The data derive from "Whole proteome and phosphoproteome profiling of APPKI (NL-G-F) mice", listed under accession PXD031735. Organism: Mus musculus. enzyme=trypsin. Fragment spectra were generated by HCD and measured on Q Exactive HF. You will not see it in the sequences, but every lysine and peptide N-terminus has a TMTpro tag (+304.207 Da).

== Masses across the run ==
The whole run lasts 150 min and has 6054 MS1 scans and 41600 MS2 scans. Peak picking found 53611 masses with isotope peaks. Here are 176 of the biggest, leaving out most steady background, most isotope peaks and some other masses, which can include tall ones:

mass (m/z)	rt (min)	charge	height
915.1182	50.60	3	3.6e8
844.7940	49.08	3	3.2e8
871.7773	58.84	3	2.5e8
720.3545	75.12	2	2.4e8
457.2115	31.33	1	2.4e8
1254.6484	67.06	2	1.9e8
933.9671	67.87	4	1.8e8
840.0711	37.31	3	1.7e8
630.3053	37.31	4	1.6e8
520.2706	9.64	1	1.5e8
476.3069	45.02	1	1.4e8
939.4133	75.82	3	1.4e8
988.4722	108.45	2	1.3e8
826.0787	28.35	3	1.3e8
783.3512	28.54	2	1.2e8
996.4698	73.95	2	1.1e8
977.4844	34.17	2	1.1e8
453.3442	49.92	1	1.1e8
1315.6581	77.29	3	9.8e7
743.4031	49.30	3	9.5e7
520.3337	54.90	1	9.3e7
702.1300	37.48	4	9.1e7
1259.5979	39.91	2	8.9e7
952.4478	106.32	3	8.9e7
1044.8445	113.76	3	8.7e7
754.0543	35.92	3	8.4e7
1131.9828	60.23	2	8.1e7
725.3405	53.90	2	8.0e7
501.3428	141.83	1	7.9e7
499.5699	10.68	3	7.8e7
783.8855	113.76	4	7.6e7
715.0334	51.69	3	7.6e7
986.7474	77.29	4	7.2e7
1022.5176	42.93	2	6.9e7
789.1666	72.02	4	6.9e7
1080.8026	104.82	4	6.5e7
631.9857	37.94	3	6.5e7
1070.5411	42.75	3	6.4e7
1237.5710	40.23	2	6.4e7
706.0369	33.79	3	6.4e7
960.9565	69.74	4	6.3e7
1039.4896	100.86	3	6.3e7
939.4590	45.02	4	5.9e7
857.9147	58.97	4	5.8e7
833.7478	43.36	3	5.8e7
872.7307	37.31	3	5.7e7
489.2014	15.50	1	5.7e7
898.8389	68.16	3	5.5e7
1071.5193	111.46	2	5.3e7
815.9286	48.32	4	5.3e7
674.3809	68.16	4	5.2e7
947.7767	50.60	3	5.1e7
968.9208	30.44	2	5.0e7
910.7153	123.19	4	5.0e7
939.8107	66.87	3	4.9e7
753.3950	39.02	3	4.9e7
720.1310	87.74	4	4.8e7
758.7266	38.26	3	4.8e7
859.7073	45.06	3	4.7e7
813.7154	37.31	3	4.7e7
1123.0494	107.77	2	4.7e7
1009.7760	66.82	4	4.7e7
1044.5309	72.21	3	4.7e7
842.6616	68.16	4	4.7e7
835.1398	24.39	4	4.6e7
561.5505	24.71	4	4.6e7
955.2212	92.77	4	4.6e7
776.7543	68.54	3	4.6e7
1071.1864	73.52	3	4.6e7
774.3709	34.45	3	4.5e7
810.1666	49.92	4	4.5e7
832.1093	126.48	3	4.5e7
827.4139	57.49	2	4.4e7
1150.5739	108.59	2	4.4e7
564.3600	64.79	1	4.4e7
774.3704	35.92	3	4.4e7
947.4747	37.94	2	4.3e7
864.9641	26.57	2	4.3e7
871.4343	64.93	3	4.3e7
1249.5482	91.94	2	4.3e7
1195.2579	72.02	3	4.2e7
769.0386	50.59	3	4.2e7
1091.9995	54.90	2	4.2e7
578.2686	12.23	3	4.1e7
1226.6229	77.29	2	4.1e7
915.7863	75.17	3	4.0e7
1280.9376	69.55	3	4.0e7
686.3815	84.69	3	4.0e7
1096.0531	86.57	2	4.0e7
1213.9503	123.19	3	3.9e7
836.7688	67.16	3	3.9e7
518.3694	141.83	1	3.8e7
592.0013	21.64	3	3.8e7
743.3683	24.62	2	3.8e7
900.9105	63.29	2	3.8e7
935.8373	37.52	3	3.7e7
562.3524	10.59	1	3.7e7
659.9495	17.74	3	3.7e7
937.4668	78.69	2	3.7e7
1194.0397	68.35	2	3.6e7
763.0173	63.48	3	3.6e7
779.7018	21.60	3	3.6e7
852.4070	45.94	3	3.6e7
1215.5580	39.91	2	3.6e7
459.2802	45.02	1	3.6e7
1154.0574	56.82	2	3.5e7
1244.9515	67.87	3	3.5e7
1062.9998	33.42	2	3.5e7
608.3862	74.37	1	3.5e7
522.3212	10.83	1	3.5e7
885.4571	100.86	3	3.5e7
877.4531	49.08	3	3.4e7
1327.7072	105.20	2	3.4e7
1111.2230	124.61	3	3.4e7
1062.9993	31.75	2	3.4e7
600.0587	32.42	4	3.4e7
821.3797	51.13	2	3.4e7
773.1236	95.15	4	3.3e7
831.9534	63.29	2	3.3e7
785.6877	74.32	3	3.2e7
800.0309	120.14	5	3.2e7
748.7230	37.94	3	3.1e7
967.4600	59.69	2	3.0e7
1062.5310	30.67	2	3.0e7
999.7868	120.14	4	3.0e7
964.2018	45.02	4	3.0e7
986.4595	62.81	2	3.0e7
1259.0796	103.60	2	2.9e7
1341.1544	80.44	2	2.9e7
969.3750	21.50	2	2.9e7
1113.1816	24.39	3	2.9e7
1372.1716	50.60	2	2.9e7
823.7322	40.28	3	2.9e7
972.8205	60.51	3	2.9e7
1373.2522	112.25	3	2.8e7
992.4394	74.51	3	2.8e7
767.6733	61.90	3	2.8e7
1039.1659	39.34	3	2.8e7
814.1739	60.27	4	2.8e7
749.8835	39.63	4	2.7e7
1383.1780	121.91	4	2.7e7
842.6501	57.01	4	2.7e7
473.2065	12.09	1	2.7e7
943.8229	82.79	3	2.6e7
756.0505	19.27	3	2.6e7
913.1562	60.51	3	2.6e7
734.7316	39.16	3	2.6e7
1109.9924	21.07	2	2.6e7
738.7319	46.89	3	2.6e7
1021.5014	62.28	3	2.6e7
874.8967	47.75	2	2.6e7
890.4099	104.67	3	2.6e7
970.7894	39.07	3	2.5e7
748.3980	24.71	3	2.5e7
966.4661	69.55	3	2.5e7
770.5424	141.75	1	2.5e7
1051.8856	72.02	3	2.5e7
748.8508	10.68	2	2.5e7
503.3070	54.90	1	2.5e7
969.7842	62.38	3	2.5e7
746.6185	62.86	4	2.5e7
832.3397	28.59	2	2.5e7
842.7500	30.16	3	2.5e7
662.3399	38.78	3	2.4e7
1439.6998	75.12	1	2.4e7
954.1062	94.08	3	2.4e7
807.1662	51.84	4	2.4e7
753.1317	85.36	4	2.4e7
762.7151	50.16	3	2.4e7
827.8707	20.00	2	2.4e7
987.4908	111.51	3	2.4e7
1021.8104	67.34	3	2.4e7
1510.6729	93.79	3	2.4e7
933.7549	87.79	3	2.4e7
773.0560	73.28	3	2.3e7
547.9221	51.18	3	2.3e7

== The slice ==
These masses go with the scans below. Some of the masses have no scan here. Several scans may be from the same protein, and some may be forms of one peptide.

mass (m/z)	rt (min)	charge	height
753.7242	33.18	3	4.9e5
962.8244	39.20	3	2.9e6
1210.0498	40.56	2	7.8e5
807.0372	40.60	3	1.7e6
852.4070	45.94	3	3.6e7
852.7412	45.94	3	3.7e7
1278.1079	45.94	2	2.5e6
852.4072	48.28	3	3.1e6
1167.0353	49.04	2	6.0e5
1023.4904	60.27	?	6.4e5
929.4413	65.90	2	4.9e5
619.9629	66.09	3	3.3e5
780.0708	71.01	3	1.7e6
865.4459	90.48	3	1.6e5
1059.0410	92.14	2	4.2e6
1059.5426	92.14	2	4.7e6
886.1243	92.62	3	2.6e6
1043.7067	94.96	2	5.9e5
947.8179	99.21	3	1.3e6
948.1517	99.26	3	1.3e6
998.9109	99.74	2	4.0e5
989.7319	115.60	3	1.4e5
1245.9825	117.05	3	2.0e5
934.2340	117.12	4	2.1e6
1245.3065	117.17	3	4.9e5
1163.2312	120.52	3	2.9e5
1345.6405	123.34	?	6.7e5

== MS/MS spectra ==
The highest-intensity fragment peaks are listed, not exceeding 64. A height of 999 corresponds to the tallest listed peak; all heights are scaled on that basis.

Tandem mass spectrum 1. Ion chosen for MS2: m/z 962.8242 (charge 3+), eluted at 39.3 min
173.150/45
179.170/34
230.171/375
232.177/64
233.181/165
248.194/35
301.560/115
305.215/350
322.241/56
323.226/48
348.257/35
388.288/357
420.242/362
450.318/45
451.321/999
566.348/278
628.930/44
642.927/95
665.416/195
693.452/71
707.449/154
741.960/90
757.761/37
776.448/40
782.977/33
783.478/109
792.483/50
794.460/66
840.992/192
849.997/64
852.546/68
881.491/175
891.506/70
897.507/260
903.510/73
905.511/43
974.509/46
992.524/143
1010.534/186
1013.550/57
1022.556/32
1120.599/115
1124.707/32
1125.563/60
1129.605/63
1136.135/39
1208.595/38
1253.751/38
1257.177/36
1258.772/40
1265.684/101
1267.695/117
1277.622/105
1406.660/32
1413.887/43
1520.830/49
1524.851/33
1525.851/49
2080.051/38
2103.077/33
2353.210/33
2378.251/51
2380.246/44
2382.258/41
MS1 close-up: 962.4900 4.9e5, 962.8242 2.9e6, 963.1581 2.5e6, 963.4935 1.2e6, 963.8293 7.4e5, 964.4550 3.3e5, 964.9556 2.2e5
Fragment annotation: y1 +K (451.321); y2 +D (566.348); y3 +V (665.416); y4 +E (794.460); y5 +S (881.491); y6 +E (1010.534); y7 +D (1125.563); b1 +D (420.242); b2 +K (852.546); b3²⁺ +K (642.927); b4 +E (1413.887); b4²⁺ (707.449); y4-H2O (776.448); y6-H2O (992.524); y8-H3PO4 (1208.595); b5-H3PO4²⁺ (741.960); tag ion (305.215)
Peptide call: DKKES(ph)T(ph)DESEVDK
Conf.: 0.75
Also possible: DKKES(ph)TDES(ph)EVDK [0.25]
Same sequence; the site is what is uncertain.
Protein: Leucine-rich repeat-containing protein 7 (Lrrc7, Q80TE7)

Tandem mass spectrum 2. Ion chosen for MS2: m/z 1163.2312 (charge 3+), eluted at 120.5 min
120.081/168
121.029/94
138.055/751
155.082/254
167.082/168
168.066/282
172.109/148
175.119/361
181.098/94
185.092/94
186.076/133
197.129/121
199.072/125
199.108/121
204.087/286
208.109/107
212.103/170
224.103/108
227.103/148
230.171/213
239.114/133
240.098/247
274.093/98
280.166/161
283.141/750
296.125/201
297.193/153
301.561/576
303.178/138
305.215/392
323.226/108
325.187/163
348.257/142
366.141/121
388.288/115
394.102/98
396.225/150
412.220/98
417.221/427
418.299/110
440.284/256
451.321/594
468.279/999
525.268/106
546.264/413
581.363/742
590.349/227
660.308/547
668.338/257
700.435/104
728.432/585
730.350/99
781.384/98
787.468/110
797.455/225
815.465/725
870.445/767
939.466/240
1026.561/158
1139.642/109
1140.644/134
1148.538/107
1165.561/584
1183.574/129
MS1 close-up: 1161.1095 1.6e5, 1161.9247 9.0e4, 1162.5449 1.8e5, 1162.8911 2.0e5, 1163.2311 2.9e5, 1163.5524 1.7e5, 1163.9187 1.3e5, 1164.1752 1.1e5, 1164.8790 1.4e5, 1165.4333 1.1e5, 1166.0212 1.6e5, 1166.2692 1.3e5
Fragment annotation: y1 +R (175.119); y2 +Q (303.178); y3 +N (417.221); y4 +E (546.264); y5 +N (660.308); y7 +PL (870.445); b1 +Y (468.279); b2 +I (581.363); b3 +F (728.432); b4 +S (815.465); b7 +PGG (1026.561); b8 +L (1139.642); y8-H3PO4 (939.466); y10-H3PO4 (1165.561); b4-H2O (797.455); a1 (440.284); a3 (700.435); a4 (787.468); internal PG (155.082); internal SP-H2O (167.082); internal SP (185.092); internal PE-CO (199.108); internal PGG (212.103); internal PE (227.103); internal PGQ (283.141); internal PLN (325.187); internal PES(ph) (394.102); internal PGQL (396.225); internal PGGLS (412.220); internal PGQLE (525.268); immonium F (120.081); tag ion (305.215); b8 M+1 (1140.644)
Peptide call: YIFSPGGLSESPGQLEQQPES(ph)PLNENQR as its M+2 isotope
Conf.: 0.90
Protein: Tyrosine-protein kinase receptor TYRO3 (Tyro3, P55144)

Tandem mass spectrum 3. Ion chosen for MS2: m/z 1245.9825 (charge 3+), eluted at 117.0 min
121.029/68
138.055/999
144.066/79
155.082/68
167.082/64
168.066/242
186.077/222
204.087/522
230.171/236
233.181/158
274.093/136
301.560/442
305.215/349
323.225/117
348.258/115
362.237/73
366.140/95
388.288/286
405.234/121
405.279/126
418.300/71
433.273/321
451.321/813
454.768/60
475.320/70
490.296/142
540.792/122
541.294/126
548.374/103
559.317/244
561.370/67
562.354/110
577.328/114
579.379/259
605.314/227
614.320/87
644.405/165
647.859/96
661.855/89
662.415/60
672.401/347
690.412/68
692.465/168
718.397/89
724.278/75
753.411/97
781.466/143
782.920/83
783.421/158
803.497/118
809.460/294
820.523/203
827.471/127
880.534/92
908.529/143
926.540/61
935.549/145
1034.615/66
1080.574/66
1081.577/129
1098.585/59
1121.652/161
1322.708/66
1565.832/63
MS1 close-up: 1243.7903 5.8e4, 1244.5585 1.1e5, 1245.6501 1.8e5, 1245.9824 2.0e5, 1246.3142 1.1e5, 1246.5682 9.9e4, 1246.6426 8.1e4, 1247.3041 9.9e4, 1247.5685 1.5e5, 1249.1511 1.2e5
Fragment annotation: y1 +K (451.321); y2 +Q (579.379); y3 +L (692.465); y4 +Q (820.523); y5 +D (935.549); y6 +V (1034.615); y7 +S (1121.652); b1 +Q (433.273); b2 +G (490.296); y2-H2O (561.370); y2-NH3 (562.354); y4-NH3 (803.497); b3-H3PO4 (559.317); b4-H3PO4 (672.401); b5-H3PO4 (809.460); b5-H3PO4²⁺ (405.234); b6-H3PO4 (908.529); b6-H3PO4²⁺ (454.768); b8-H3PO4 (1080.574); b8-H3PO4²⁺ (540.792); b9-H3PO4²⁺ (605.314); b10-H3PO4 (1322.708); b10-H3PO4²⁺ (661.855); b11-H3PO4²⁺ (718.397); b12-H3PO4²⁺ (782.920); a1 (405.279); tag ion (305.215); b8-H3PO4²⁺ M+1 (541.294); b12-H3PO4²⁺ M+1 (783.421); b8-H3PO4 M+1 (1081.577)
Peptide call: QGS(ph)LHVGDEILEINGTNVTNHSVDQLQK as its M+2 isotope
Conf.: 0.98
Protein: 55 kDa erythrocyte membrane protein (Mpp1, P70290)

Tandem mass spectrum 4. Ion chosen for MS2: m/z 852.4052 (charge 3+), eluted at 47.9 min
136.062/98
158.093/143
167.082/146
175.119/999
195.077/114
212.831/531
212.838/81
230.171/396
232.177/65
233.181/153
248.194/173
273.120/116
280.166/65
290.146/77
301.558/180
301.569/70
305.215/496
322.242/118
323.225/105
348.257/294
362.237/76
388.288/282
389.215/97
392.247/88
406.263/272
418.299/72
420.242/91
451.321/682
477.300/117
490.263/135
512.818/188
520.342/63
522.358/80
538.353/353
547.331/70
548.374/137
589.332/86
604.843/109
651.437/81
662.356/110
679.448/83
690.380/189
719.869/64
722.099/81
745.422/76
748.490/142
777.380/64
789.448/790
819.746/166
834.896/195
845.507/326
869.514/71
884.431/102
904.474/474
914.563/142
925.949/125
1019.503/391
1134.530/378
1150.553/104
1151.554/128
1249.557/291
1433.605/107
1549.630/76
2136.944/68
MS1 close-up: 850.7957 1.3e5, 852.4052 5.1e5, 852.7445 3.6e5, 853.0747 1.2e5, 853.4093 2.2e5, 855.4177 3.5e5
Fragment annotation: y1 +R (175.119); y2 +D (290.146); y3 +V (389.215); y4 +T (490.263); y5 +V (589.332); y6 +T (690.380); y7 +V (789.448); y8 +D (904.474); y9 +D (1019.503); y10 +D (1134.530); y11 +D (1249.557); b1 +T (406.263); b2 +A (477.300); b4²⁺ +KD (512.818); y1-NH3 (158.093); y2-NH3 (273.120); y13-H3PO4 (1433.605); b5-H3PO4²⁺ (547.331); b6-H3PO4²⁺ (604.843); b7-H3PO4²⁺ (662.356); b8-H3PO4²⁺ (719.869); b9-H3PO4²⁺ (777.380); b10-H3PO4²⁺ (834.896); b11-H3PO4²⁺ (884.431); p-H3PO4³⁺ (819.746); tag ion (305.215)
Peptide call: TAKDS(ph)DDDDDVTVTVDR
Conf.: 0.99
Protein: Syntaxin-1A (Stx1a, O35526)

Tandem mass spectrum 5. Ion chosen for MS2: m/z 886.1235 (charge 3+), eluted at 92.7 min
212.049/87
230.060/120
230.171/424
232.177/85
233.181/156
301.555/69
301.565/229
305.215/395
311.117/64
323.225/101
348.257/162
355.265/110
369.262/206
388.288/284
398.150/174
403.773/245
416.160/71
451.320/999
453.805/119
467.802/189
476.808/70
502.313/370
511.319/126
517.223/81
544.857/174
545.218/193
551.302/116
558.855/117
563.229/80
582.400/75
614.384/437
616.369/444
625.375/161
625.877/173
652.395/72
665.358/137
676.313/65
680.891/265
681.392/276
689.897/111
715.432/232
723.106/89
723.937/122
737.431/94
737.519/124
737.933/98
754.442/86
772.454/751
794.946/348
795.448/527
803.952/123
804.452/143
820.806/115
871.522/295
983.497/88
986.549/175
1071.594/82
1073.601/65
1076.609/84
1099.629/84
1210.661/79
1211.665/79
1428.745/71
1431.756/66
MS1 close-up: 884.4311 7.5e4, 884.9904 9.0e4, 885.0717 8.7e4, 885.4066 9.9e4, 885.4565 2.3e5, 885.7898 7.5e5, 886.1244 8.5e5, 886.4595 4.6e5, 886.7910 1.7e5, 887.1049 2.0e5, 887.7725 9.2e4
Fragment annotation: y1 +K (451.320); y2 +Y (614.384); y3 +T (715.432); y4 +G (772.454); y5 +V (871.522); y6 +D (986.549); y7 +I (1099.629); b1 +K (737.519); b1²⁺ (369.262); y4-H2O (754.442); y8-H2O (1210.661); b2-H3PO4²⁺ (403.773); b3-H3PO4²⁺ (467.802); b4-H3PO4²⁺ (551.302); b6-H3PO4²⁺ (665.358); tag ion (305.215); y8-H2O M+1 (1211.665)
Peptide call: KS(ph)QS(ph)IDEIDVGTYK as its M+1 isotope
Conf.: 0.99
Protein: Leucine-rich repeat-containing protein 7 (Lrrc7, Q80TE7)

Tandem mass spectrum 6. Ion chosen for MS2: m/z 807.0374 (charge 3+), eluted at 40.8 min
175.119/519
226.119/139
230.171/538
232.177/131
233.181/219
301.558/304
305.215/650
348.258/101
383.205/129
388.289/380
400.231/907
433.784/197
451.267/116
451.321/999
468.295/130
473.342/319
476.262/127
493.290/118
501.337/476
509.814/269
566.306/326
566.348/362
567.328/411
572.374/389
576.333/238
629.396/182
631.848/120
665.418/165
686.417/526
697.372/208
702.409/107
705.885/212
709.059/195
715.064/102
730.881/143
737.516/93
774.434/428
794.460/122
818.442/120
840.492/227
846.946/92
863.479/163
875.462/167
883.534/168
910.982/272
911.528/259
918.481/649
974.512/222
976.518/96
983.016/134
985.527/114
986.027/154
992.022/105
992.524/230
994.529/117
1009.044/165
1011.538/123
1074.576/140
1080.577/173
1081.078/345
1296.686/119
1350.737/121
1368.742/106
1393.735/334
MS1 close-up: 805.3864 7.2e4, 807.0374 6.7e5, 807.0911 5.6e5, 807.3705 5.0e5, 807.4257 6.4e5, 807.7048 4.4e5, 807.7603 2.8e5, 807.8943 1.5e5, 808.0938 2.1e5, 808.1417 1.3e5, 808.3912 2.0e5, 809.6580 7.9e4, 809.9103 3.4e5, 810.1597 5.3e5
Fragment annotation: y1 +K (451.321); y2 +D (566.348); y3 +V (665.418); y4 +E (794.460); b1 +K (737.516); b2²⁺ +E (433.784); y5-H3PO4 (863.479); y6-H3PO4 (992.524); b3-H3PO4²⁺ (468.295); tag ion (305.215)
Peptide call: KES(ph)T(ph)DES(ph)EVDK
Conf.: 0.98
Protein: Leucine-rich repeat-containing protein 7 (Lrrc7, Q80TE7)

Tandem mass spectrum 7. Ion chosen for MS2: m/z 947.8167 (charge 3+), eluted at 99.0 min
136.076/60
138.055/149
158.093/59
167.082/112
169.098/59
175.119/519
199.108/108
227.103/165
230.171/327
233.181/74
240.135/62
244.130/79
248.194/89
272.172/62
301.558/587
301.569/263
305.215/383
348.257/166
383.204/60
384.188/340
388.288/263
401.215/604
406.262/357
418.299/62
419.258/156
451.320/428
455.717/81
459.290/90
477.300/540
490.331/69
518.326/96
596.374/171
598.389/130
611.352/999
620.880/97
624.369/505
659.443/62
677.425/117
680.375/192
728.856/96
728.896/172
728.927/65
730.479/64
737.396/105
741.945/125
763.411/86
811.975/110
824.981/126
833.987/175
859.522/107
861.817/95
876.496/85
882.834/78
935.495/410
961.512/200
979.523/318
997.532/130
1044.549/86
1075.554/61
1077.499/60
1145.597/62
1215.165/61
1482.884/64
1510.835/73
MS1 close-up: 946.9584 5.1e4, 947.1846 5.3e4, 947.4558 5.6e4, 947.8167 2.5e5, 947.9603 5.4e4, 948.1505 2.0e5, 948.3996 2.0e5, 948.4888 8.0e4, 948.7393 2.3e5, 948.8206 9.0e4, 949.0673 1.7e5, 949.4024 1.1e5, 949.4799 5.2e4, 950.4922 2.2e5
Fragment annotation: y1 +R (175.119); y3 +PE (401.215); y5 +PL (611.352); y9 (1077.499); b1 +T (406.262); b2 +A (477.300); b3 +F (624.369); b6²⁺ +PSK (620.880); b7²⁺ +L (677.425); b8 +E (1482.884); b8²⁺ (741.945); y1-NH3 (158.093); y3-H2O (383.204); y3-NH3 (384.188); y6-H3PO4 (680.375); y9-H3PO4 (979.523); b2-H2O (459.290); b10-H3PO4²⁺ (833.987); a3 (596.374); internal PT (199.108); internal PE (227.103); internal PSKL (730.479); internal PSKLE (859.522); tag ion (305.215)
Peptide call: TAFPSKLETT(ph)PTTS(ph)PLPER
Conf.: 0.70
Also possible: TAFPSKLET(ph)TPTTS(ph)PLPER [0.25]
Same sequence; the site is what is uncertain.
Protein: Leucine-rich repeat-containing protein 7 (Lrrc7, Q80TE7)

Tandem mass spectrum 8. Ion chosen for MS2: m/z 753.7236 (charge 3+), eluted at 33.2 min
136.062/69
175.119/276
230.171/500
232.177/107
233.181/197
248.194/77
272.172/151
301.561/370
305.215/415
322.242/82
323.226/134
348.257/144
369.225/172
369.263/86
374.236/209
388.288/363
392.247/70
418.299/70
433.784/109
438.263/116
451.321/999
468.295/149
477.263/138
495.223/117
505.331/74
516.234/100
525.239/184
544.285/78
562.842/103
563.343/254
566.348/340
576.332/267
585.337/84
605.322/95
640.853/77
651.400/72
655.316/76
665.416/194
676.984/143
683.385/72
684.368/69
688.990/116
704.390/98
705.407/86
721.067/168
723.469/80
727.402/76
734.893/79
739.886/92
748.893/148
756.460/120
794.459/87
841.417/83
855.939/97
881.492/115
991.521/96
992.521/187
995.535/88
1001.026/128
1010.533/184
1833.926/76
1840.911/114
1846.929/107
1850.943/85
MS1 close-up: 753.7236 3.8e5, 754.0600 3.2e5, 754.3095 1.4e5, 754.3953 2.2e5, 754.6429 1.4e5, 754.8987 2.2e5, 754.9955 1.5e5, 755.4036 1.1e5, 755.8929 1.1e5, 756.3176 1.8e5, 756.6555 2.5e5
Against scan 6, the neutral mass is about 159.94 Da lighter. Shared peaks include scan 6's b2²⁺, y1, y2, y3 and y4.
Fragment annotation: y1 +K (451.321); y2 +D (566.348); y3 +V (665.416); y4 +E (794.459); y5 +S (881.492); y6 +E (1010.533); b1²⁺ +K (369.263); b2²⁺ +E (433.784); y6-H2O (992.521); b3-H3PO4²⁺ (468.295); b5-H3PO4²⁺ (576.332); b6-H3PO4²⁺ (640.853); b7-H3PO4²⁺ (684.368); b8-H3PO4²⁺ (748.893); b10-H3PO4²⁺ (855.939); p-H3PO4³⁺ (721.067); tag ion (305.215)
Peptide call: KES(ph)TDESEVDK
Conf.: 0.98
Protein: Leucine-rich repeat-containing protein 7 (Lrrc7, Q80TE7)

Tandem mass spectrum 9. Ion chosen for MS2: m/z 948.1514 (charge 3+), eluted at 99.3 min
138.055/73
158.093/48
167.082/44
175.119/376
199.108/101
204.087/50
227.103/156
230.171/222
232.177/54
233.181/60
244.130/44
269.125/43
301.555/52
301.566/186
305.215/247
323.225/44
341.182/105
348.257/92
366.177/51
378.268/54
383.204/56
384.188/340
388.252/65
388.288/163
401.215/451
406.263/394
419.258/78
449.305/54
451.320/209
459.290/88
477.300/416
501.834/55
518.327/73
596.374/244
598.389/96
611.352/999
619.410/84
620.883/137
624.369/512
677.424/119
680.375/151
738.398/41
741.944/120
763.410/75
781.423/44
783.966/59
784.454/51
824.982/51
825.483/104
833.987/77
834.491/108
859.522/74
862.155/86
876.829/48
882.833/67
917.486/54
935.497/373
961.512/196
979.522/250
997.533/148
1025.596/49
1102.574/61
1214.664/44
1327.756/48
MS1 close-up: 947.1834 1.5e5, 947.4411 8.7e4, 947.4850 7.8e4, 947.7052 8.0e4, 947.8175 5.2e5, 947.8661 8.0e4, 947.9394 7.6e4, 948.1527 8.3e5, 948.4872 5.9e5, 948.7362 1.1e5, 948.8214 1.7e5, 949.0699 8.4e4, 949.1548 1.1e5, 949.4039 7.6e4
Fragment annotation: y1 +R (175.119); y3 +PE (401.215); y5 +PL (611.352); b1 +T (406.263); b2 +A (477.300); b3 +F (624.369); b6²⁺ +PSK (620.883); b7²⁺ +L (677.424); b8²⁺ +E (741.944); y1-NH3 (158.093); y3-H2O (383.204); y3-NH3 (384.188); y6-H3PO4 (680.375); y7-H3PO4 (781.423); y9-H3PO4 (979.522); b2-H2O (459.290); b10-H3PO4²⁺ (833.987); a1 (378.268); a2 (449.305); a3 (596.374); internal PT (199.108); internal PE (227.103); internal PSKLE (859.522); tag ion (305.215); b10-H3PO4²⁺ M+1 (834.491)
Peptide call: TAFPSKLETT(ph)PTTS(ph)PLPER as its M+1 isotope
Conf.: 0.70
Also possible: TAFPSKLET(ph)TPTTS(ph)PLPER as its M+1 isotope [0.25]
Same sequence; the site is what is uncertain.
Protein: Leucine-rich repeat-containing protein 7 (Lrrc7, Q80TE7)

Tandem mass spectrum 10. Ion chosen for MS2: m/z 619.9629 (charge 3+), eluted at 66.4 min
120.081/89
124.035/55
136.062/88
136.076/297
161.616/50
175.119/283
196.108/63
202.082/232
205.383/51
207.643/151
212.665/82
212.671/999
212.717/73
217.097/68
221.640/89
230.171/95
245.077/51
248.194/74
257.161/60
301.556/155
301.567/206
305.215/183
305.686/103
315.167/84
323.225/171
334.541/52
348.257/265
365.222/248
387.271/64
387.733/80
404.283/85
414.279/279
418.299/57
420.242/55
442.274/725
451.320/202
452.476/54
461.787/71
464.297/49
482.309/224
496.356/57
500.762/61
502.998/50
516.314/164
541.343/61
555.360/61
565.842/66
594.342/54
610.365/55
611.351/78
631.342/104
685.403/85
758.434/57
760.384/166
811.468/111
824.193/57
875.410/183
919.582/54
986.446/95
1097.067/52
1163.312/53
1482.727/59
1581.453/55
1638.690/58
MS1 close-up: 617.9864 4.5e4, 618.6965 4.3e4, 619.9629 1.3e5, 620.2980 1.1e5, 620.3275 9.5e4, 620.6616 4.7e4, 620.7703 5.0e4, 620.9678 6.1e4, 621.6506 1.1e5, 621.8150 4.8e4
Fragment annotation: y1 +R (175.119); y3 +IV (387.271); y4 +E (516.314); y5 +D (631.342); y6 +E (760.384); y7 +D (875.410); b1 +H (442.274); b1²⁺ (221.640); b2 +V (541.343); y2-NH3 (257.161); y8-NH3 (986.446); b3-H3PO4 (610.365); b3-H3PO4²⁺ (305.686); b6-H3PO4²⁺ (500.762); a1 (414.279); immonium F (120.081); tag ion (305.215)
Peptide call: HVS(ph)FQDEDEIVR
Conf.: 0.99
Protein: Sprouty-related, EVH1 domain-containing protein 1 (Spred1, Q924S8)

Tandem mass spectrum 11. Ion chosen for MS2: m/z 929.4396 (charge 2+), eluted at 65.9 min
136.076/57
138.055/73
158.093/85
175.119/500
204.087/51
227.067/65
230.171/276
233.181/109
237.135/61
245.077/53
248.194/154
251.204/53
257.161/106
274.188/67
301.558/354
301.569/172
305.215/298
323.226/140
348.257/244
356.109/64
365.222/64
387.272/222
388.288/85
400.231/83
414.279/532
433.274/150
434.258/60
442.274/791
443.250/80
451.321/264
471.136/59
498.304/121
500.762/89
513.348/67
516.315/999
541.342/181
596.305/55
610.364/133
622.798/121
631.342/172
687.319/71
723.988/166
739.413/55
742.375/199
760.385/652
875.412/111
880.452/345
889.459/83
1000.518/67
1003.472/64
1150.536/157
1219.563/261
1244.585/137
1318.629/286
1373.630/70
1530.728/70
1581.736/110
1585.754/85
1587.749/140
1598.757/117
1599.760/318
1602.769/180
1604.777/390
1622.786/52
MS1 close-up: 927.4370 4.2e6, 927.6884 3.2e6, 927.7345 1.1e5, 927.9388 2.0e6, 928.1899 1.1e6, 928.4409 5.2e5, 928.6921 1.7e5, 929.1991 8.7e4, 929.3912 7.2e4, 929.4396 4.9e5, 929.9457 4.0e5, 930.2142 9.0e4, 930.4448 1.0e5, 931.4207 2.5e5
Same neutral mass as scan 10, at another charge and at about the same time. Recurring here: that scan's b1, b2, y1, y3, y4, y5, y6 and y7.
Fragment annotation: y1 +R (175.119); y2 +V (274.188); y3 +I (387.272); y4 +E (516.315); y5 +D (631.342); y6 +E (760.385); y7 +D (875.412); y8 +Q (1003.472); y9 +F (1150.536); b1 +H (442.274); b2 +V (541.342); y1-NH3 (158.093); y2-NH3 (257.161); y4-H2O (498.304); y6-H2O (742.375); y10-H3PO4 (1219.563); y11-H3PO4 (1318.629); b3-H3PO4 (610.364); b6-H3PO4 (1000.518); b6-H3PO4²⁺ (500.762); b8-H3PO4 (1244.585); b8-H3PO4²⁺ (622.798); b9-H3PO4 (1373.630); b9-H3PO4²⁺ (687.319); a1 (414.279); a2 (513.348); p-H3PO4²⁺ (880.452); internal DE-H2O (227.067); internal DE (245.077); tag ion (305.215)
Peptide call: HVS(ph)FQDEDEIVR
Conf.: 0.99
Protein: Sprouty-related, EVH1 domain-containing protein 1 (Spred1, Q924S8)

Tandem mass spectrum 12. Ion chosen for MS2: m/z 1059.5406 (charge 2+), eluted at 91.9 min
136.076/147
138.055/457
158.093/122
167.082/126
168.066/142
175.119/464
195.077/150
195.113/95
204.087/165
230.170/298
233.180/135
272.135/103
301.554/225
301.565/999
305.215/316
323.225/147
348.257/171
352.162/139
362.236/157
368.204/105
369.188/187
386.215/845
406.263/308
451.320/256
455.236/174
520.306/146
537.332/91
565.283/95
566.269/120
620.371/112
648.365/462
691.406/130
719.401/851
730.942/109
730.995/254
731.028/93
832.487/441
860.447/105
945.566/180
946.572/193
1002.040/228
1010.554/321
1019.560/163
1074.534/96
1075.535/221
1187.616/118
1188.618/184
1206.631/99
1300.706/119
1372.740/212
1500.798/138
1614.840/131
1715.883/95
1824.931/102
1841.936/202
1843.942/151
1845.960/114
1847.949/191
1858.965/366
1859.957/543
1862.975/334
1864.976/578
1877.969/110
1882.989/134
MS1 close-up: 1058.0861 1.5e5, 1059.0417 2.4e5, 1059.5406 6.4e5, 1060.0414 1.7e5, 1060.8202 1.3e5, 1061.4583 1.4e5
Fragment annotation: y1 +R (175.119); y3 +PN (386.215); b1 +T (406.263); b2 +N (520.306); b3 +Q (648.365); b4 +A (719.401); b5 +I (832.487); b6 +L (945.566); y1-NH3 (158.093); y2-NH3 (272.135); y3-H2O (368.204); y3-NH3 (369.188); y4-H3PO4 (455.236); y9-H3PO4 (1074.534); y10-H3PO4 (1187.616); y11-H3PO4 (1300.706); a3 (620.371); a4 (691.406); immonium Y (136.076); tag ion (305.215); b6 M+1 (946.572); y9-H3PO4 M+1 (1075.535); y10-H3PO4 M+1 (1188.618)
Peptide call: TNQAILSQLYQS(ph)PNR as its M+1 isotope
Conf.: 0.95
Protein: ELAV-like protein 2 (Elavl2, Q60899)

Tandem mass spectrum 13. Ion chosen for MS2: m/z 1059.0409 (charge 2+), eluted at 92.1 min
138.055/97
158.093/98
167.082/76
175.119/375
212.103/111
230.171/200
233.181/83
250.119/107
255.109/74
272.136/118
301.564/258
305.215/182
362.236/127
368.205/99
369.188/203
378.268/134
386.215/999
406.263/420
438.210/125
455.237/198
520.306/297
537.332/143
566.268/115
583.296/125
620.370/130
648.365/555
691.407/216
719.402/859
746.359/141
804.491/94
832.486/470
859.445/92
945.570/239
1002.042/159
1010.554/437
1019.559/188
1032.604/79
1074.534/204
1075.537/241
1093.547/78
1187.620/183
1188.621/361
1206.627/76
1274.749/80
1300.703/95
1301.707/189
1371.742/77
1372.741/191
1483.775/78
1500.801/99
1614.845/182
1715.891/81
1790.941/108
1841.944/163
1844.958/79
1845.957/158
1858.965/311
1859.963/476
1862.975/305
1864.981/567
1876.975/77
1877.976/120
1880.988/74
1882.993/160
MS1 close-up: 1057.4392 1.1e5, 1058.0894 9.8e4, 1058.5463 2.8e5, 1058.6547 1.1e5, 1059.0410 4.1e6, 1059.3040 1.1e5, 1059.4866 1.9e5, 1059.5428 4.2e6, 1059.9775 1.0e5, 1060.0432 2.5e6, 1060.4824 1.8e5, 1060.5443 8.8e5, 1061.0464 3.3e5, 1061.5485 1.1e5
Fragment annotation: y1 +R (175.119); y3 +PN (386.215); b1 +T (406.263); b2 +N (520.306); b3 +Q (648.365); b4 +A (719.402); b5 +I (832.486); b6 +L (945.570); b7 +S (1032.604); y1-NH3 (158.093); y2-NH3 (272.136); y3-H2O (368.205); y3-NH3 (369.188); y4-H3PO4 (455.237); y5-H3PO4 (583.296); y6-H3PO4 (746.359); y7-H3PO4 (859.445); y9-H3PO4 (1074.534); y10-H3PO4 (1187.620); y11-H3PO4 (1300.703); y12-H3PO4 (1371.742); a1 (378.268); a3 (620.370); a4 (691.407); a5 (804.491); internal PN (212.103); tag ion (305.215); y9-H3PO4 M+1 (1075.537)
Peptide call: TNQAILSQLYQS(ph)PNR
Conf.: 0.99
Protein: ELAV-like protein 2 (Elavl2, Q60899)

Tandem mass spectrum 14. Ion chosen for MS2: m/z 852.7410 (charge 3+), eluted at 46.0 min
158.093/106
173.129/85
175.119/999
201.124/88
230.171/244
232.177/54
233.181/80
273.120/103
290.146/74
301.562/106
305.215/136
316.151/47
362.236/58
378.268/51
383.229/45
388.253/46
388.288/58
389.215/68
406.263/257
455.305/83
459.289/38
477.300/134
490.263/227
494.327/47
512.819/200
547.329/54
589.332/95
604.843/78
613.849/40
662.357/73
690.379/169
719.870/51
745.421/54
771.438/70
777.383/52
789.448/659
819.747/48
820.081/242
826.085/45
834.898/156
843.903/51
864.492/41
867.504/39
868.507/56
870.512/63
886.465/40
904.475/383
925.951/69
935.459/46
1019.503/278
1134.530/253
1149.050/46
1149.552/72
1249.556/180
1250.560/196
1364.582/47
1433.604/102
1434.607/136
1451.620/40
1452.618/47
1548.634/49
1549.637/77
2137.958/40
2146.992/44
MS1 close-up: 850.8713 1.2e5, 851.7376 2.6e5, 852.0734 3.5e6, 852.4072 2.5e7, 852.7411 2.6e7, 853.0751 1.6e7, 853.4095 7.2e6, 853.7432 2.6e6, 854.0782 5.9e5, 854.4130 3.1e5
Fragment annotation: y1 +R (175.119); y2 +D (290.146); y3 +V (389.215); y4 +T (490.263); y5 +V (589.332); y6 +T (690.379); y7 +V (789.448); y8 +D (904.475); y9 +D (1019.503); y10 +D (1134.530); y11 +D (1249.556); y12 +D (1364.582); b1 +T (406.263); b2 +A (477.300); b3²⁺ +K (455.305); b4²⁺ +D (512.819); y1-NH3 (158.093); y2-NH3 (273.120); y7-H2O (771.438); y8-H2O (886.465); y13-H3PO4 (1433.604); y14-H3PO4 (1548.634); b2-H2O (459.289); b5-H3PO4²⁺ (547.329); b6-H3PO4²⁺ (604.843); b7-H3PO4²⁺ (662.357); b8-H3PO4²⁺ (719.870); b9-H3PO4²⁺ (777.383); b10-H3PO4²⁺ (834.898); a1 (378.268); p-H3PO4³⁺ (819.747); internal VT-CO (173.129); internal VT (201.124); internal DVT (316.151); tag ion (305.215); p-H3PO4³⁺ M+1 (820.081); y11 M+1 (1250.560); y13-H3PO4 M+1 (1434.607); y14-H3PO4 M+1 (1549.637)
Peptide call: TAKDS(ph)DDDDDVTVTVDR as its M+1 isotope
Conf.: 0.99
Protein: Syntaxin-1A (Stx1a, O35526)

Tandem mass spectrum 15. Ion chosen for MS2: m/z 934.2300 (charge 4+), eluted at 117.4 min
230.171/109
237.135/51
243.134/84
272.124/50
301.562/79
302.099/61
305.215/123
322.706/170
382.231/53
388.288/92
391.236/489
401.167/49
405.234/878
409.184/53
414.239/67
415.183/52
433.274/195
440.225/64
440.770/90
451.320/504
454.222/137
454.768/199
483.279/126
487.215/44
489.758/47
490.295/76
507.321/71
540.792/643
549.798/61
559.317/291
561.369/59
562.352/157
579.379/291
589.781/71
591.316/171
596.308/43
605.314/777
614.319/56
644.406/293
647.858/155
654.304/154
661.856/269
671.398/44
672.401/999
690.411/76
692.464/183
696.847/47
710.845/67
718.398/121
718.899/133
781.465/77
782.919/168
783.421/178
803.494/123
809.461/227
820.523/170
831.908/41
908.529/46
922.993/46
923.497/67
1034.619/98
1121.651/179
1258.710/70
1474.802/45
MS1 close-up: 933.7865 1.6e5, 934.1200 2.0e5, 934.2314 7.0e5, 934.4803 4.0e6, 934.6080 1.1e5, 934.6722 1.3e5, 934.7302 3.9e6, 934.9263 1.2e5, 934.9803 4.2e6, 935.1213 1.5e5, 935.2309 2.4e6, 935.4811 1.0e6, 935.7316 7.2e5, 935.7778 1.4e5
Fragment annotation: y1 +K (451.320); y2 +Q (579.379); y3 +L (692.464); y4 +Q (820.523); y6 +VD (1034.619); y7 +S (1121.651); y8 +H (1258.710); y14²⁺ (922.993); b1 +Q (433.274); b2 +G (490.295); b5²⁺ +S(ph)LH (454.222); b8²⁺ +VGD (589.781); b9²⁺ +E (654.304); b10²⁺ +I (710.845); b12²⁺ +LE (831.908); y2-H2O (561.369); y2-NH3 (562.352); y4-NH3 (803.494); b3-H3PO4 (559.317); b4-H3PO4 (672.401); b5-H3PO4 (809.461); b5-H3PO4²⁺ (405.234); b6-H3PO4 (908.529); b6-H3PO4²⁺ (454.768); b7-H3PO4²⁺ (483.279); b8-H3PO4²⁺ (540.792); b9-H3PO4²⁺ (605.314); b10-H3PO4²⁺ (661.856); b11-H3PO4²⁺ (718.398); b12-H3PO4²⁺ (782.919); internal HV (237.135); internal EI (243.134); internal VGD (272.124); internal GDE (302.099); internal VGDE (401.167); internal HVGD (409.184); internal GDEI (415.183); tag ion (305.215); b11-H3PO4²⁺ M+1 (718.899); b12-H3PO4²⁺ M+1 (783.421); y14²⁺ M+1 (923.497)
Peptide call: QGS(ph)LHVGDEILEINGTNVTNHSVDQLQK
Conf.: 0.99
Protein: 55 kDa erythrocyte membrane protein (Mpp1, P70290)

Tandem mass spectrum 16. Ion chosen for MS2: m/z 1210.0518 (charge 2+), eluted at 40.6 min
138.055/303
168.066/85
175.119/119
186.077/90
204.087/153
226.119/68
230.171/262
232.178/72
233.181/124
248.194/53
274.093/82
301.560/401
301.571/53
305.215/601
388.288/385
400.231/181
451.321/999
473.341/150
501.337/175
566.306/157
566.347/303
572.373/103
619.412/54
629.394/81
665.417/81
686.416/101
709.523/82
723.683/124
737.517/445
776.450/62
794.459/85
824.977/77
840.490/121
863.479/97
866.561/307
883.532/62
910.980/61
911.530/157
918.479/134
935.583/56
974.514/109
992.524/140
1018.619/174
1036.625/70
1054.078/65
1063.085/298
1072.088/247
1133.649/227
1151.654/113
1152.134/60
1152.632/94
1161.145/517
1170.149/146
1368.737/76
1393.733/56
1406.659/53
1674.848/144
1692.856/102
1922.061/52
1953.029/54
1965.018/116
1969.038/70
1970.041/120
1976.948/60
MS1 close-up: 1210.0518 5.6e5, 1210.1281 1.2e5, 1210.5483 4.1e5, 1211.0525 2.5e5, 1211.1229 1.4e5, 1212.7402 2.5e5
Same neutral mass as scan 6, in a different charge state and at about the same time. Recurring here: that scan's b1, y1, y2, y3 and y4.
Fragment annotation: y1 +K (451.321); y2 +D (566.347); y3 +V (665.417); y4 +E (794.459); b1 +K (737.517); b2 +E (866.561); y4-H2O (776.450); y5-H3PO4 (863.479); y6-H3PO4 (992.524); b3-H3PO4 (935.583); a1 (709.523); tag ion (305.215)
Peptide call: KES(ph)T(ph)DES(ph)EVDK
Conf.: 0.85
Protein: Leucine-rich repeat-containing protein 7 (Lrrc7, Q80TE7)

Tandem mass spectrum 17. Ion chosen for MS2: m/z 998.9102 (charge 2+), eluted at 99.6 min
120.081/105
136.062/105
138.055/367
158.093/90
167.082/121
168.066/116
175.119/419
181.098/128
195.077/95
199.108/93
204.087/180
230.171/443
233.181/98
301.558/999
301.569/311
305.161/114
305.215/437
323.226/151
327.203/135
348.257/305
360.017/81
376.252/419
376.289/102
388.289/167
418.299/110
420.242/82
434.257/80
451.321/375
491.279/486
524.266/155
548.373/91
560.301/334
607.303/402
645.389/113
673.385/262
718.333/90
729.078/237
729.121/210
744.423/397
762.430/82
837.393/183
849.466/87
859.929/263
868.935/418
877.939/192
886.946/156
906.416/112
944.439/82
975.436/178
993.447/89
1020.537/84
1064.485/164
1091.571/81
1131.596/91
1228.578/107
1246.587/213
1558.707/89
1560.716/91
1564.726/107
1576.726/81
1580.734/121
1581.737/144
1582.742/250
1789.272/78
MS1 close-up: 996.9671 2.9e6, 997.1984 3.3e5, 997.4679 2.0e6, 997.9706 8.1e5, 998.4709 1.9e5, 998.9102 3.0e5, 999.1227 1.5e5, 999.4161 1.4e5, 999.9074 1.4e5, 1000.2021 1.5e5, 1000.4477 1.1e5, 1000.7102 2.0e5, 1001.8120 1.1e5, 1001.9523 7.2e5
Fragment annotation: y1 +R (175.119); y4 +AMF (524.266); b1 +A (376.252); b2 +D (491.279); y1-NH3 (158.093); y2-NH3 (305.161); y5-CH4SO (607.303); y7-CH4SO (837.393); b3-H3PO4 (560.301); b4-H3PO4 (673.385); b5-H3PO4 (744.423); a1 (348.257); immonium F (120.081); tag ion (305.215)
Peptide call: ADS(ph)LASS(ph)TEM(ox)AMFR
Conf.: 0.45
Also possible: ADS(ph)LAS(ph)STEM(ox)AMFR [0.30]; ADS(ph)LASST(ph)EM(ox)AMFR [0.15]
Same sequence; the site is what is uncertain.
Protein: Leucine-rich repeat-containing protein 7 (Lrrc7, Q80TE7)

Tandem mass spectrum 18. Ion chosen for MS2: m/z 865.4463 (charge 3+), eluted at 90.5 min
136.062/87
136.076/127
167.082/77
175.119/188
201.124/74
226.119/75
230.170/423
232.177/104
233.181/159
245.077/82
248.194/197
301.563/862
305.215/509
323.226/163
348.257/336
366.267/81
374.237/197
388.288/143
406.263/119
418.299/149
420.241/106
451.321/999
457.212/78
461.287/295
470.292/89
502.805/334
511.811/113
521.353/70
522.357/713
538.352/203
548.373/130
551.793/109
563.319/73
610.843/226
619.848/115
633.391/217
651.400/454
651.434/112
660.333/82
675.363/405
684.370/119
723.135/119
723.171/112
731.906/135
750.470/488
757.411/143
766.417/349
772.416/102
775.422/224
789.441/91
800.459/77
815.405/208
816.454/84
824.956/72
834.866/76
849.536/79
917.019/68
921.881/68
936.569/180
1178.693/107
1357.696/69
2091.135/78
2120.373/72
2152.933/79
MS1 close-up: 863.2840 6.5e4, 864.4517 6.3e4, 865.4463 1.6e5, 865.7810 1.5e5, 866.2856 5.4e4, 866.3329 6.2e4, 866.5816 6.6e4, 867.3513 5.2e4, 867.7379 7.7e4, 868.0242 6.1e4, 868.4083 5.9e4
Fragment annotation: y1 +K (451.321); y2 +A (522.357); y3 +E (651.400); y4 +V (750.470); y5 +V (849.536); y6 +S (936.569); y8 +EL (1178.693); y3-H2O (633.391); b3-H3PO4²⁺ (461.287); b4-H3PO4²⁺ (551.793); tag ion (305.215)
Peptide call: S(ph)KDT(ph)TDELSVVEAK
Conf.: 0.35
Also possible: S(ph)KDTTDELS(ph)VVEAK [0.30]; S(ph)KDTT(ph)DELSVVEAK [0.25]
Same sequence; the site is what is uncertain.
Protein: Gap junction gamma-3 protein (Gjc3, Q921C1)

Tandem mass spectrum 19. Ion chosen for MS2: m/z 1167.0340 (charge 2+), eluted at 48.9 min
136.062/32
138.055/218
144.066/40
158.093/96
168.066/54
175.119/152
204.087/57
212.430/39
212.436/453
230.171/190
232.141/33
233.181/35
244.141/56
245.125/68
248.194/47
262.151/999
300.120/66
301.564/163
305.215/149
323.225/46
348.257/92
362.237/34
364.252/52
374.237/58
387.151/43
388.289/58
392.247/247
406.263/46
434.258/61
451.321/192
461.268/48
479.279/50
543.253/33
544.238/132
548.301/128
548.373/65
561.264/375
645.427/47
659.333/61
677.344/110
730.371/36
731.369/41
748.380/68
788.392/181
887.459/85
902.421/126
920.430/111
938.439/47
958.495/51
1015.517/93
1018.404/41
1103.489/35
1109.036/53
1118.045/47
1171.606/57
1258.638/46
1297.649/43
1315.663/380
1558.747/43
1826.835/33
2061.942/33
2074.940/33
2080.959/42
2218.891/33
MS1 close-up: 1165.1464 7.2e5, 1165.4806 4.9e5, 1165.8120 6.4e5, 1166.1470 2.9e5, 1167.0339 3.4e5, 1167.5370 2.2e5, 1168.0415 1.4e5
Fragment annotation: y1 +R (175.119); y2 +S (262.151); y5 +PSD (561.264); y7 +GI (731.369); y8 +G (788.392); y9 +V (887.459); y10 +A (958.495); y11 +G (1015.517); y13 +GV (1171.606); y14 +S (1258.638); y15 +G (1315.663); y18 +AGD (1558.747); b1 +S (392.247); b2 +S (479.279); b7 (1018.404); y1-NH3 (158.093); y2-H2O (244.141); y2-NH3 (245.125); y5-H2O (543.253); y5-NH3 (544.238); y15-H2O (1297.649); b2-H2O (461.268); b3-H3PO4 (548.301); b4-H3PO4 (677.344); b5-H3PO4 (748.380); b7-H3PO4 (920.430); a1 (364.252); p-H3PO4²⁺ (1118.045); internal PSD (300.120); internal PSDS (387.151); tag ion (305.215)
Peptide call: SSS(ph)EAGDGSGVGAVGGIPSDSR
Conf.: 0.95
Protein: Tyrosine-protein kinase receptor TYRO3 (Tyro3, P55144)

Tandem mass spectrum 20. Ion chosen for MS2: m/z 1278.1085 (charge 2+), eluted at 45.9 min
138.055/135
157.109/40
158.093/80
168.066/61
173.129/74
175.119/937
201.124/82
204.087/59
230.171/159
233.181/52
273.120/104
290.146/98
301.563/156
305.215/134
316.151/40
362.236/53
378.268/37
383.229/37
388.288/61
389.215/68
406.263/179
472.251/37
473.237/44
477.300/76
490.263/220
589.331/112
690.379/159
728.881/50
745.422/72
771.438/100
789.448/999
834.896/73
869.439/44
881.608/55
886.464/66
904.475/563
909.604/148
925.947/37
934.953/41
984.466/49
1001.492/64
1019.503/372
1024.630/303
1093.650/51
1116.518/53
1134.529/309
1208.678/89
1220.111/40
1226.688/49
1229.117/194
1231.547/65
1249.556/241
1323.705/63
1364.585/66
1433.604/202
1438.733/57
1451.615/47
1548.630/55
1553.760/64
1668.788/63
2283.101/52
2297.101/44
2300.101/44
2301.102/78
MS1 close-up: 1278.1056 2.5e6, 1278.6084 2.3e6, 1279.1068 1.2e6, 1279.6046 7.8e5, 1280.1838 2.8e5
Same neutral mass as scan 4, at another charge, but 2 min earlier. Shared peaks include that scan's y4, y5, y6, y7, y8, y9, y10 and y11.
Fragment annotation: y1 +R (175.119); y2 +D (290.146); y3 +V (389.215); y4 +T (490.263); y5 +V (589.331); y6 +T (690.379); y7 +V (789.448); y8 +D (904.475); y9 +D (1019.503); y10 +D (1134.529); y11 +D (1249.556); y12 +D (1364.585); b1 +T (406.263); b2 +A (477.300); b3 +K (909.604); b4 +D (1024.630); y1-H2O (157.109); y1-NH3 (158.093); y2-NH3 (273.120); y4-H2O (472.251); y4-NH3 (473.237); y7-H2O (771.438); y8-H2O (886.464); y9-H2O (1001.492); y10-H2O (1116.518); y11-H2O (1231.547); y13-H3PO4 (1433.604); y14-H3PO4 (1548.630); b5-H3PO4 (1093.650); b6-H3PO4 (1208.678); b7-H3PO4 (1323.705); b8-H3PO4 (1438.733); b9-H3PO4 (1553.760); b10-H3PO4 (1668.788); b10-H3PO4²⁺ (834.896); b12-H3PO4²⁺ (934.953); b16-H3PO4 (2283.101); a1 (378.268); a3 (881.608); p-H3PO4²⁺ (1229.117); internal VT-CO (173.129); internal VT (201.124); internal DVT (316.151); tag ion (305.215)
Peptide call: TAKDS(ph)DDDDDVTVTVDR
Conf.: 0.99
Protein: Syntaxin-1A (Stx1a, O35526)

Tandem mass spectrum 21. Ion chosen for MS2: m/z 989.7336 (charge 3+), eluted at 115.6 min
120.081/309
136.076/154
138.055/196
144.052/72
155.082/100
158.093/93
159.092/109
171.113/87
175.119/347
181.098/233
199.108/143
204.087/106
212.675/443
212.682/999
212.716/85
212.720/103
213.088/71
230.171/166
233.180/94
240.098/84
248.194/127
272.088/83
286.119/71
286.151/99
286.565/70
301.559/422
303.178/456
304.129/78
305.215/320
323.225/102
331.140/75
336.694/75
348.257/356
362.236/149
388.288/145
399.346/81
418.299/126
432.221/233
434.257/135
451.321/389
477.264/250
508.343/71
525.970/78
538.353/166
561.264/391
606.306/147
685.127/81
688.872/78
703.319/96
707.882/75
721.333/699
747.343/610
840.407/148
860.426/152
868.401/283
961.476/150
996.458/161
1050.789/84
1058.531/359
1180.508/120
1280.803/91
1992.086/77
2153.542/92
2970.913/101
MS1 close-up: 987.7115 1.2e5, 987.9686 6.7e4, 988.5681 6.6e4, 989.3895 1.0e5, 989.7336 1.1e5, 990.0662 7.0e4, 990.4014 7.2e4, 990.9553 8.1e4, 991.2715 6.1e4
Fragment annotation: y1 +R (175.119); y2 +Q (303.178); y3 +E (432.221); y4 +E (561.264); y5 +W (747.343); y6 +L (860.426); y7 +T (961.476); y8 +P (1058.531); b1 +G (362.236); b2 +D (477.264); b3 +E (606.306); b4 +D (721.333); b5 +F (868.401); b6 +Q (996.458); y1-NH3 (158.093); y2-NH3 (286.151); b4-H2O (703.319); b8-H3PO4 (1180.508); a5 (840.407); internal PT-CO (171.113); internal PT-H2O (181.098); internal PT (199.108); immonium F (120.081); immonium W (159.092); tag ion (305.215)
Peptide call: GDEDFQS(ph)DSDS(ph)FNPTLWEEQR as its M+1 isotope
Conf.: 0.40
Also possible: GDEDFQS(ph)DS(ph)DSFNPTLWEEQR as its M+1 isotope [0.35]; GDEDFQSDS(ph)DS(ph)FNPTLWEEQR as its M+1 isotope [0.25]
Same sequence; the site is what is uncertain.
Protein: Leucine-rich repeat-containing protein 7 (Lrrc7, Q80TE7)

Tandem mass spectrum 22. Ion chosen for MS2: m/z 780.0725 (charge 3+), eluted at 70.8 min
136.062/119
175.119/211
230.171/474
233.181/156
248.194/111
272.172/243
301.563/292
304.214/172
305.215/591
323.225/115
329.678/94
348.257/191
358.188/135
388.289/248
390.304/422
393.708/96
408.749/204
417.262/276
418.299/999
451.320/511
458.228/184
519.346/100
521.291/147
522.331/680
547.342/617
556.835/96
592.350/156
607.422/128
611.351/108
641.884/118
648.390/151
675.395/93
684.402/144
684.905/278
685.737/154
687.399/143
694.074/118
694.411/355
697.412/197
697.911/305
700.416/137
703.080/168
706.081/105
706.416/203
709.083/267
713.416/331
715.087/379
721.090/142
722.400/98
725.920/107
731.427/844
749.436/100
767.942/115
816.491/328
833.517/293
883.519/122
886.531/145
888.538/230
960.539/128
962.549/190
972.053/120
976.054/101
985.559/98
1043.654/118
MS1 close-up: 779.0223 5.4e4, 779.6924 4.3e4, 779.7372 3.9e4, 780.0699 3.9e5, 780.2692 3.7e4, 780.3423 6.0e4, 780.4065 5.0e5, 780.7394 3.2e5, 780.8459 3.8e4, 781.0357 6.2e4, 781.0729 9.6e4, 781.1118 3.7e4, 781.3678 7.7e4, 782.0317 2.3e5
Fragment annotation: y1 +K (451.320); y2 +R (607.422); y2²⁺ (304.214); y4 +PE (833.517); y4²⁺ (417.262); y6 +PL (1043.654); y6²⁺ (522.331); b1 +L (418.299); b2 +E (547.342); b3 +T (648.390); y4-NH3 (816.491); y4-NH3²⁺ (408.749); y10-H3PO4²⁺ (706.416); b4-H3PO4 (731.427); a1 (390.304); a2 (519.346); tag ion (305.215)
Peptide call: LETT(ph)PTTS(ph)PLPERK
Conf.: 0.65
Also possible: LETTPTT(ph)S(ph)PLPERK [0.15]; LETTPT(ph)TS(ph)PLPERK [0.10]; LETT(ph)PT(ph)TSPLPERK [0.05]
Same sequence; the site is what is uncertain.
Protein: Leucine-rich repeat-containing protein 7 (Lrrc7, Q80TE7)

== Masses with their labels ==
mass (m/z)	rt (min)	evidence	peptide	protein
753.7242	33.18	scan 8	KES(ph)TDESEVDK	Lrrc7
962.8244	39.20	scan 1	DKKES(ph)T(ph)DESEVDK (site uncertain)	Lrrc7
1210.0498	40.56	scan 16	KES(ph)T(ph)DES(ph)EVDK	Lrrc7
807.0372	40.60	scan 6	KES(ph)T(ph)DES(ph)EVDK	Lrrc7
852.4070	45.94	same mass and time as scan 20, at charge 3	TAKDS(ph)DDDDDVTVTVDR	Stx1a
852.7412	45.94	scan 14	TAKDS(ph)DDDDDVTVTVDR as its M+1 isotope	Stx1a
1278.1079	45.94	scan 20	TAKDS(ph)DDDDDVTVTVDR	Stx1a
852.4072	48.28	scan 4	TAKDS(ph)DDDDDVTVTVDR	Stx1a
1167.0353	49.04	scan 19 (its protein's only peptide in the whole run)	SSS(ph)EAGDGSGVGAVGGIPSDSR	Tyro3 (rests on one peptide)
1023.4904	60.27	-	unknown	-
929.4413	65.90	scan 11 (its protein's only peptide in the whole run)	HVS(ph)FQDEDEIVR	Spred1 (rests on one peptide)
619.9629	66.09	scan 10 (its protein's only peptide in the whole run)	HVS(ph)FQDEDEIVR	Spred1 (rests on one peptide)
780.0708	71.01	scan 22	LETT(ph)PTTS(ph)PLPERK (site uncertain)	Lrrc7
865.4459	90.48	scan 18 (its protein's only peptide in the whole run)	S(ph)KDT(ph)TDELSVVEAK (site uncertain)	Gjc3 (rests on one peptide)
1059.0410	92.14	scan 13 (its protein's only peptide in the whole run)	TNQAILSQLYQS(ph)PNR	Elavl2 (rests on one peptide)
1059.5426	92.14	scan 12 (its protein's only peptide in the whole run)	TNQAILSQLYQS(ph)PNR as its M+1 isotope	Elavl2 (rests on one peptide)
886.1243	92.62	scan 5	KS(ph)QS(ph)IDEIDVGTYK as its M+1 isotope	Lrrc7
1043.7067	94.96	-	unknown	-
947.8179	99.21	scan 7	TAFPSKLETT(ph)PTTS(ph)PLPER (site uncertain)	Lrrc7
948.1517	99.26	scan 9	TAFPSKLETT(ph)PTTS(ph)PLPER as its M+1 isotope (site uncertain)	Lrrc7
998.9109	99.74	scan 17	ADS(ph)LASS(ph)TEM(ox)AMFR (site uncertain)	Lrrc7
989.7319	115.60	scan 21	GDEDFQS(ph)DSDS(ph)FNPTLWEEQR as its M+1 isotope (site uncertain)	Lrrc7
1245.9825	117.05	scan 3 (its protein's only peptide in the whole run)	QGS(ph)LHVGDEILEINGTNVTNHSVDQLQK as its M+2 isotope	Mpp1 (rests on one peptide)
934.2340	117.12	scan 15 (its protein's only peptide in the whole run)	QGS(ph)LHVGDEILEINGTNVTNHSVDQLQK	Mpp1 (rests on one peptide)
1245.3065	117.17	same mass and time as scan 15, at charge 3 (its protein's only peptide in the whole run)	QGS(ph)LHVGDEILEINGTNVTNHSVDQLQK	Mpp1 (rests on one peptide)
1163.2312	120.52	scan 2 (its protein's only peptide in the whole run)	YIFSPGGLSESPGQLEQQPES(ph)PLNENQR as its M+2 isotope	Tyro3 (rests on one peptide)
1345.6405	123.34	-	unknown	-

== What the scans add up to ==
- Scans 1, 5, 6, 7, 8, 9, 16, 17, 21 and 22: 7 peptides of Leucine-rich repeat-containing protein 7 (Lrrc7, Q80TE7). These scans cover residues 433-453, 662-674, 856-875, 946-959 and 1116-1129 of its 1490 residues.
- Scans 2 and 19: 2 peptides of Tyrosine-protein kinase receptor TYRO3 (Tyro3, P55144). These scans cover residues 817-866 of its 880 residues.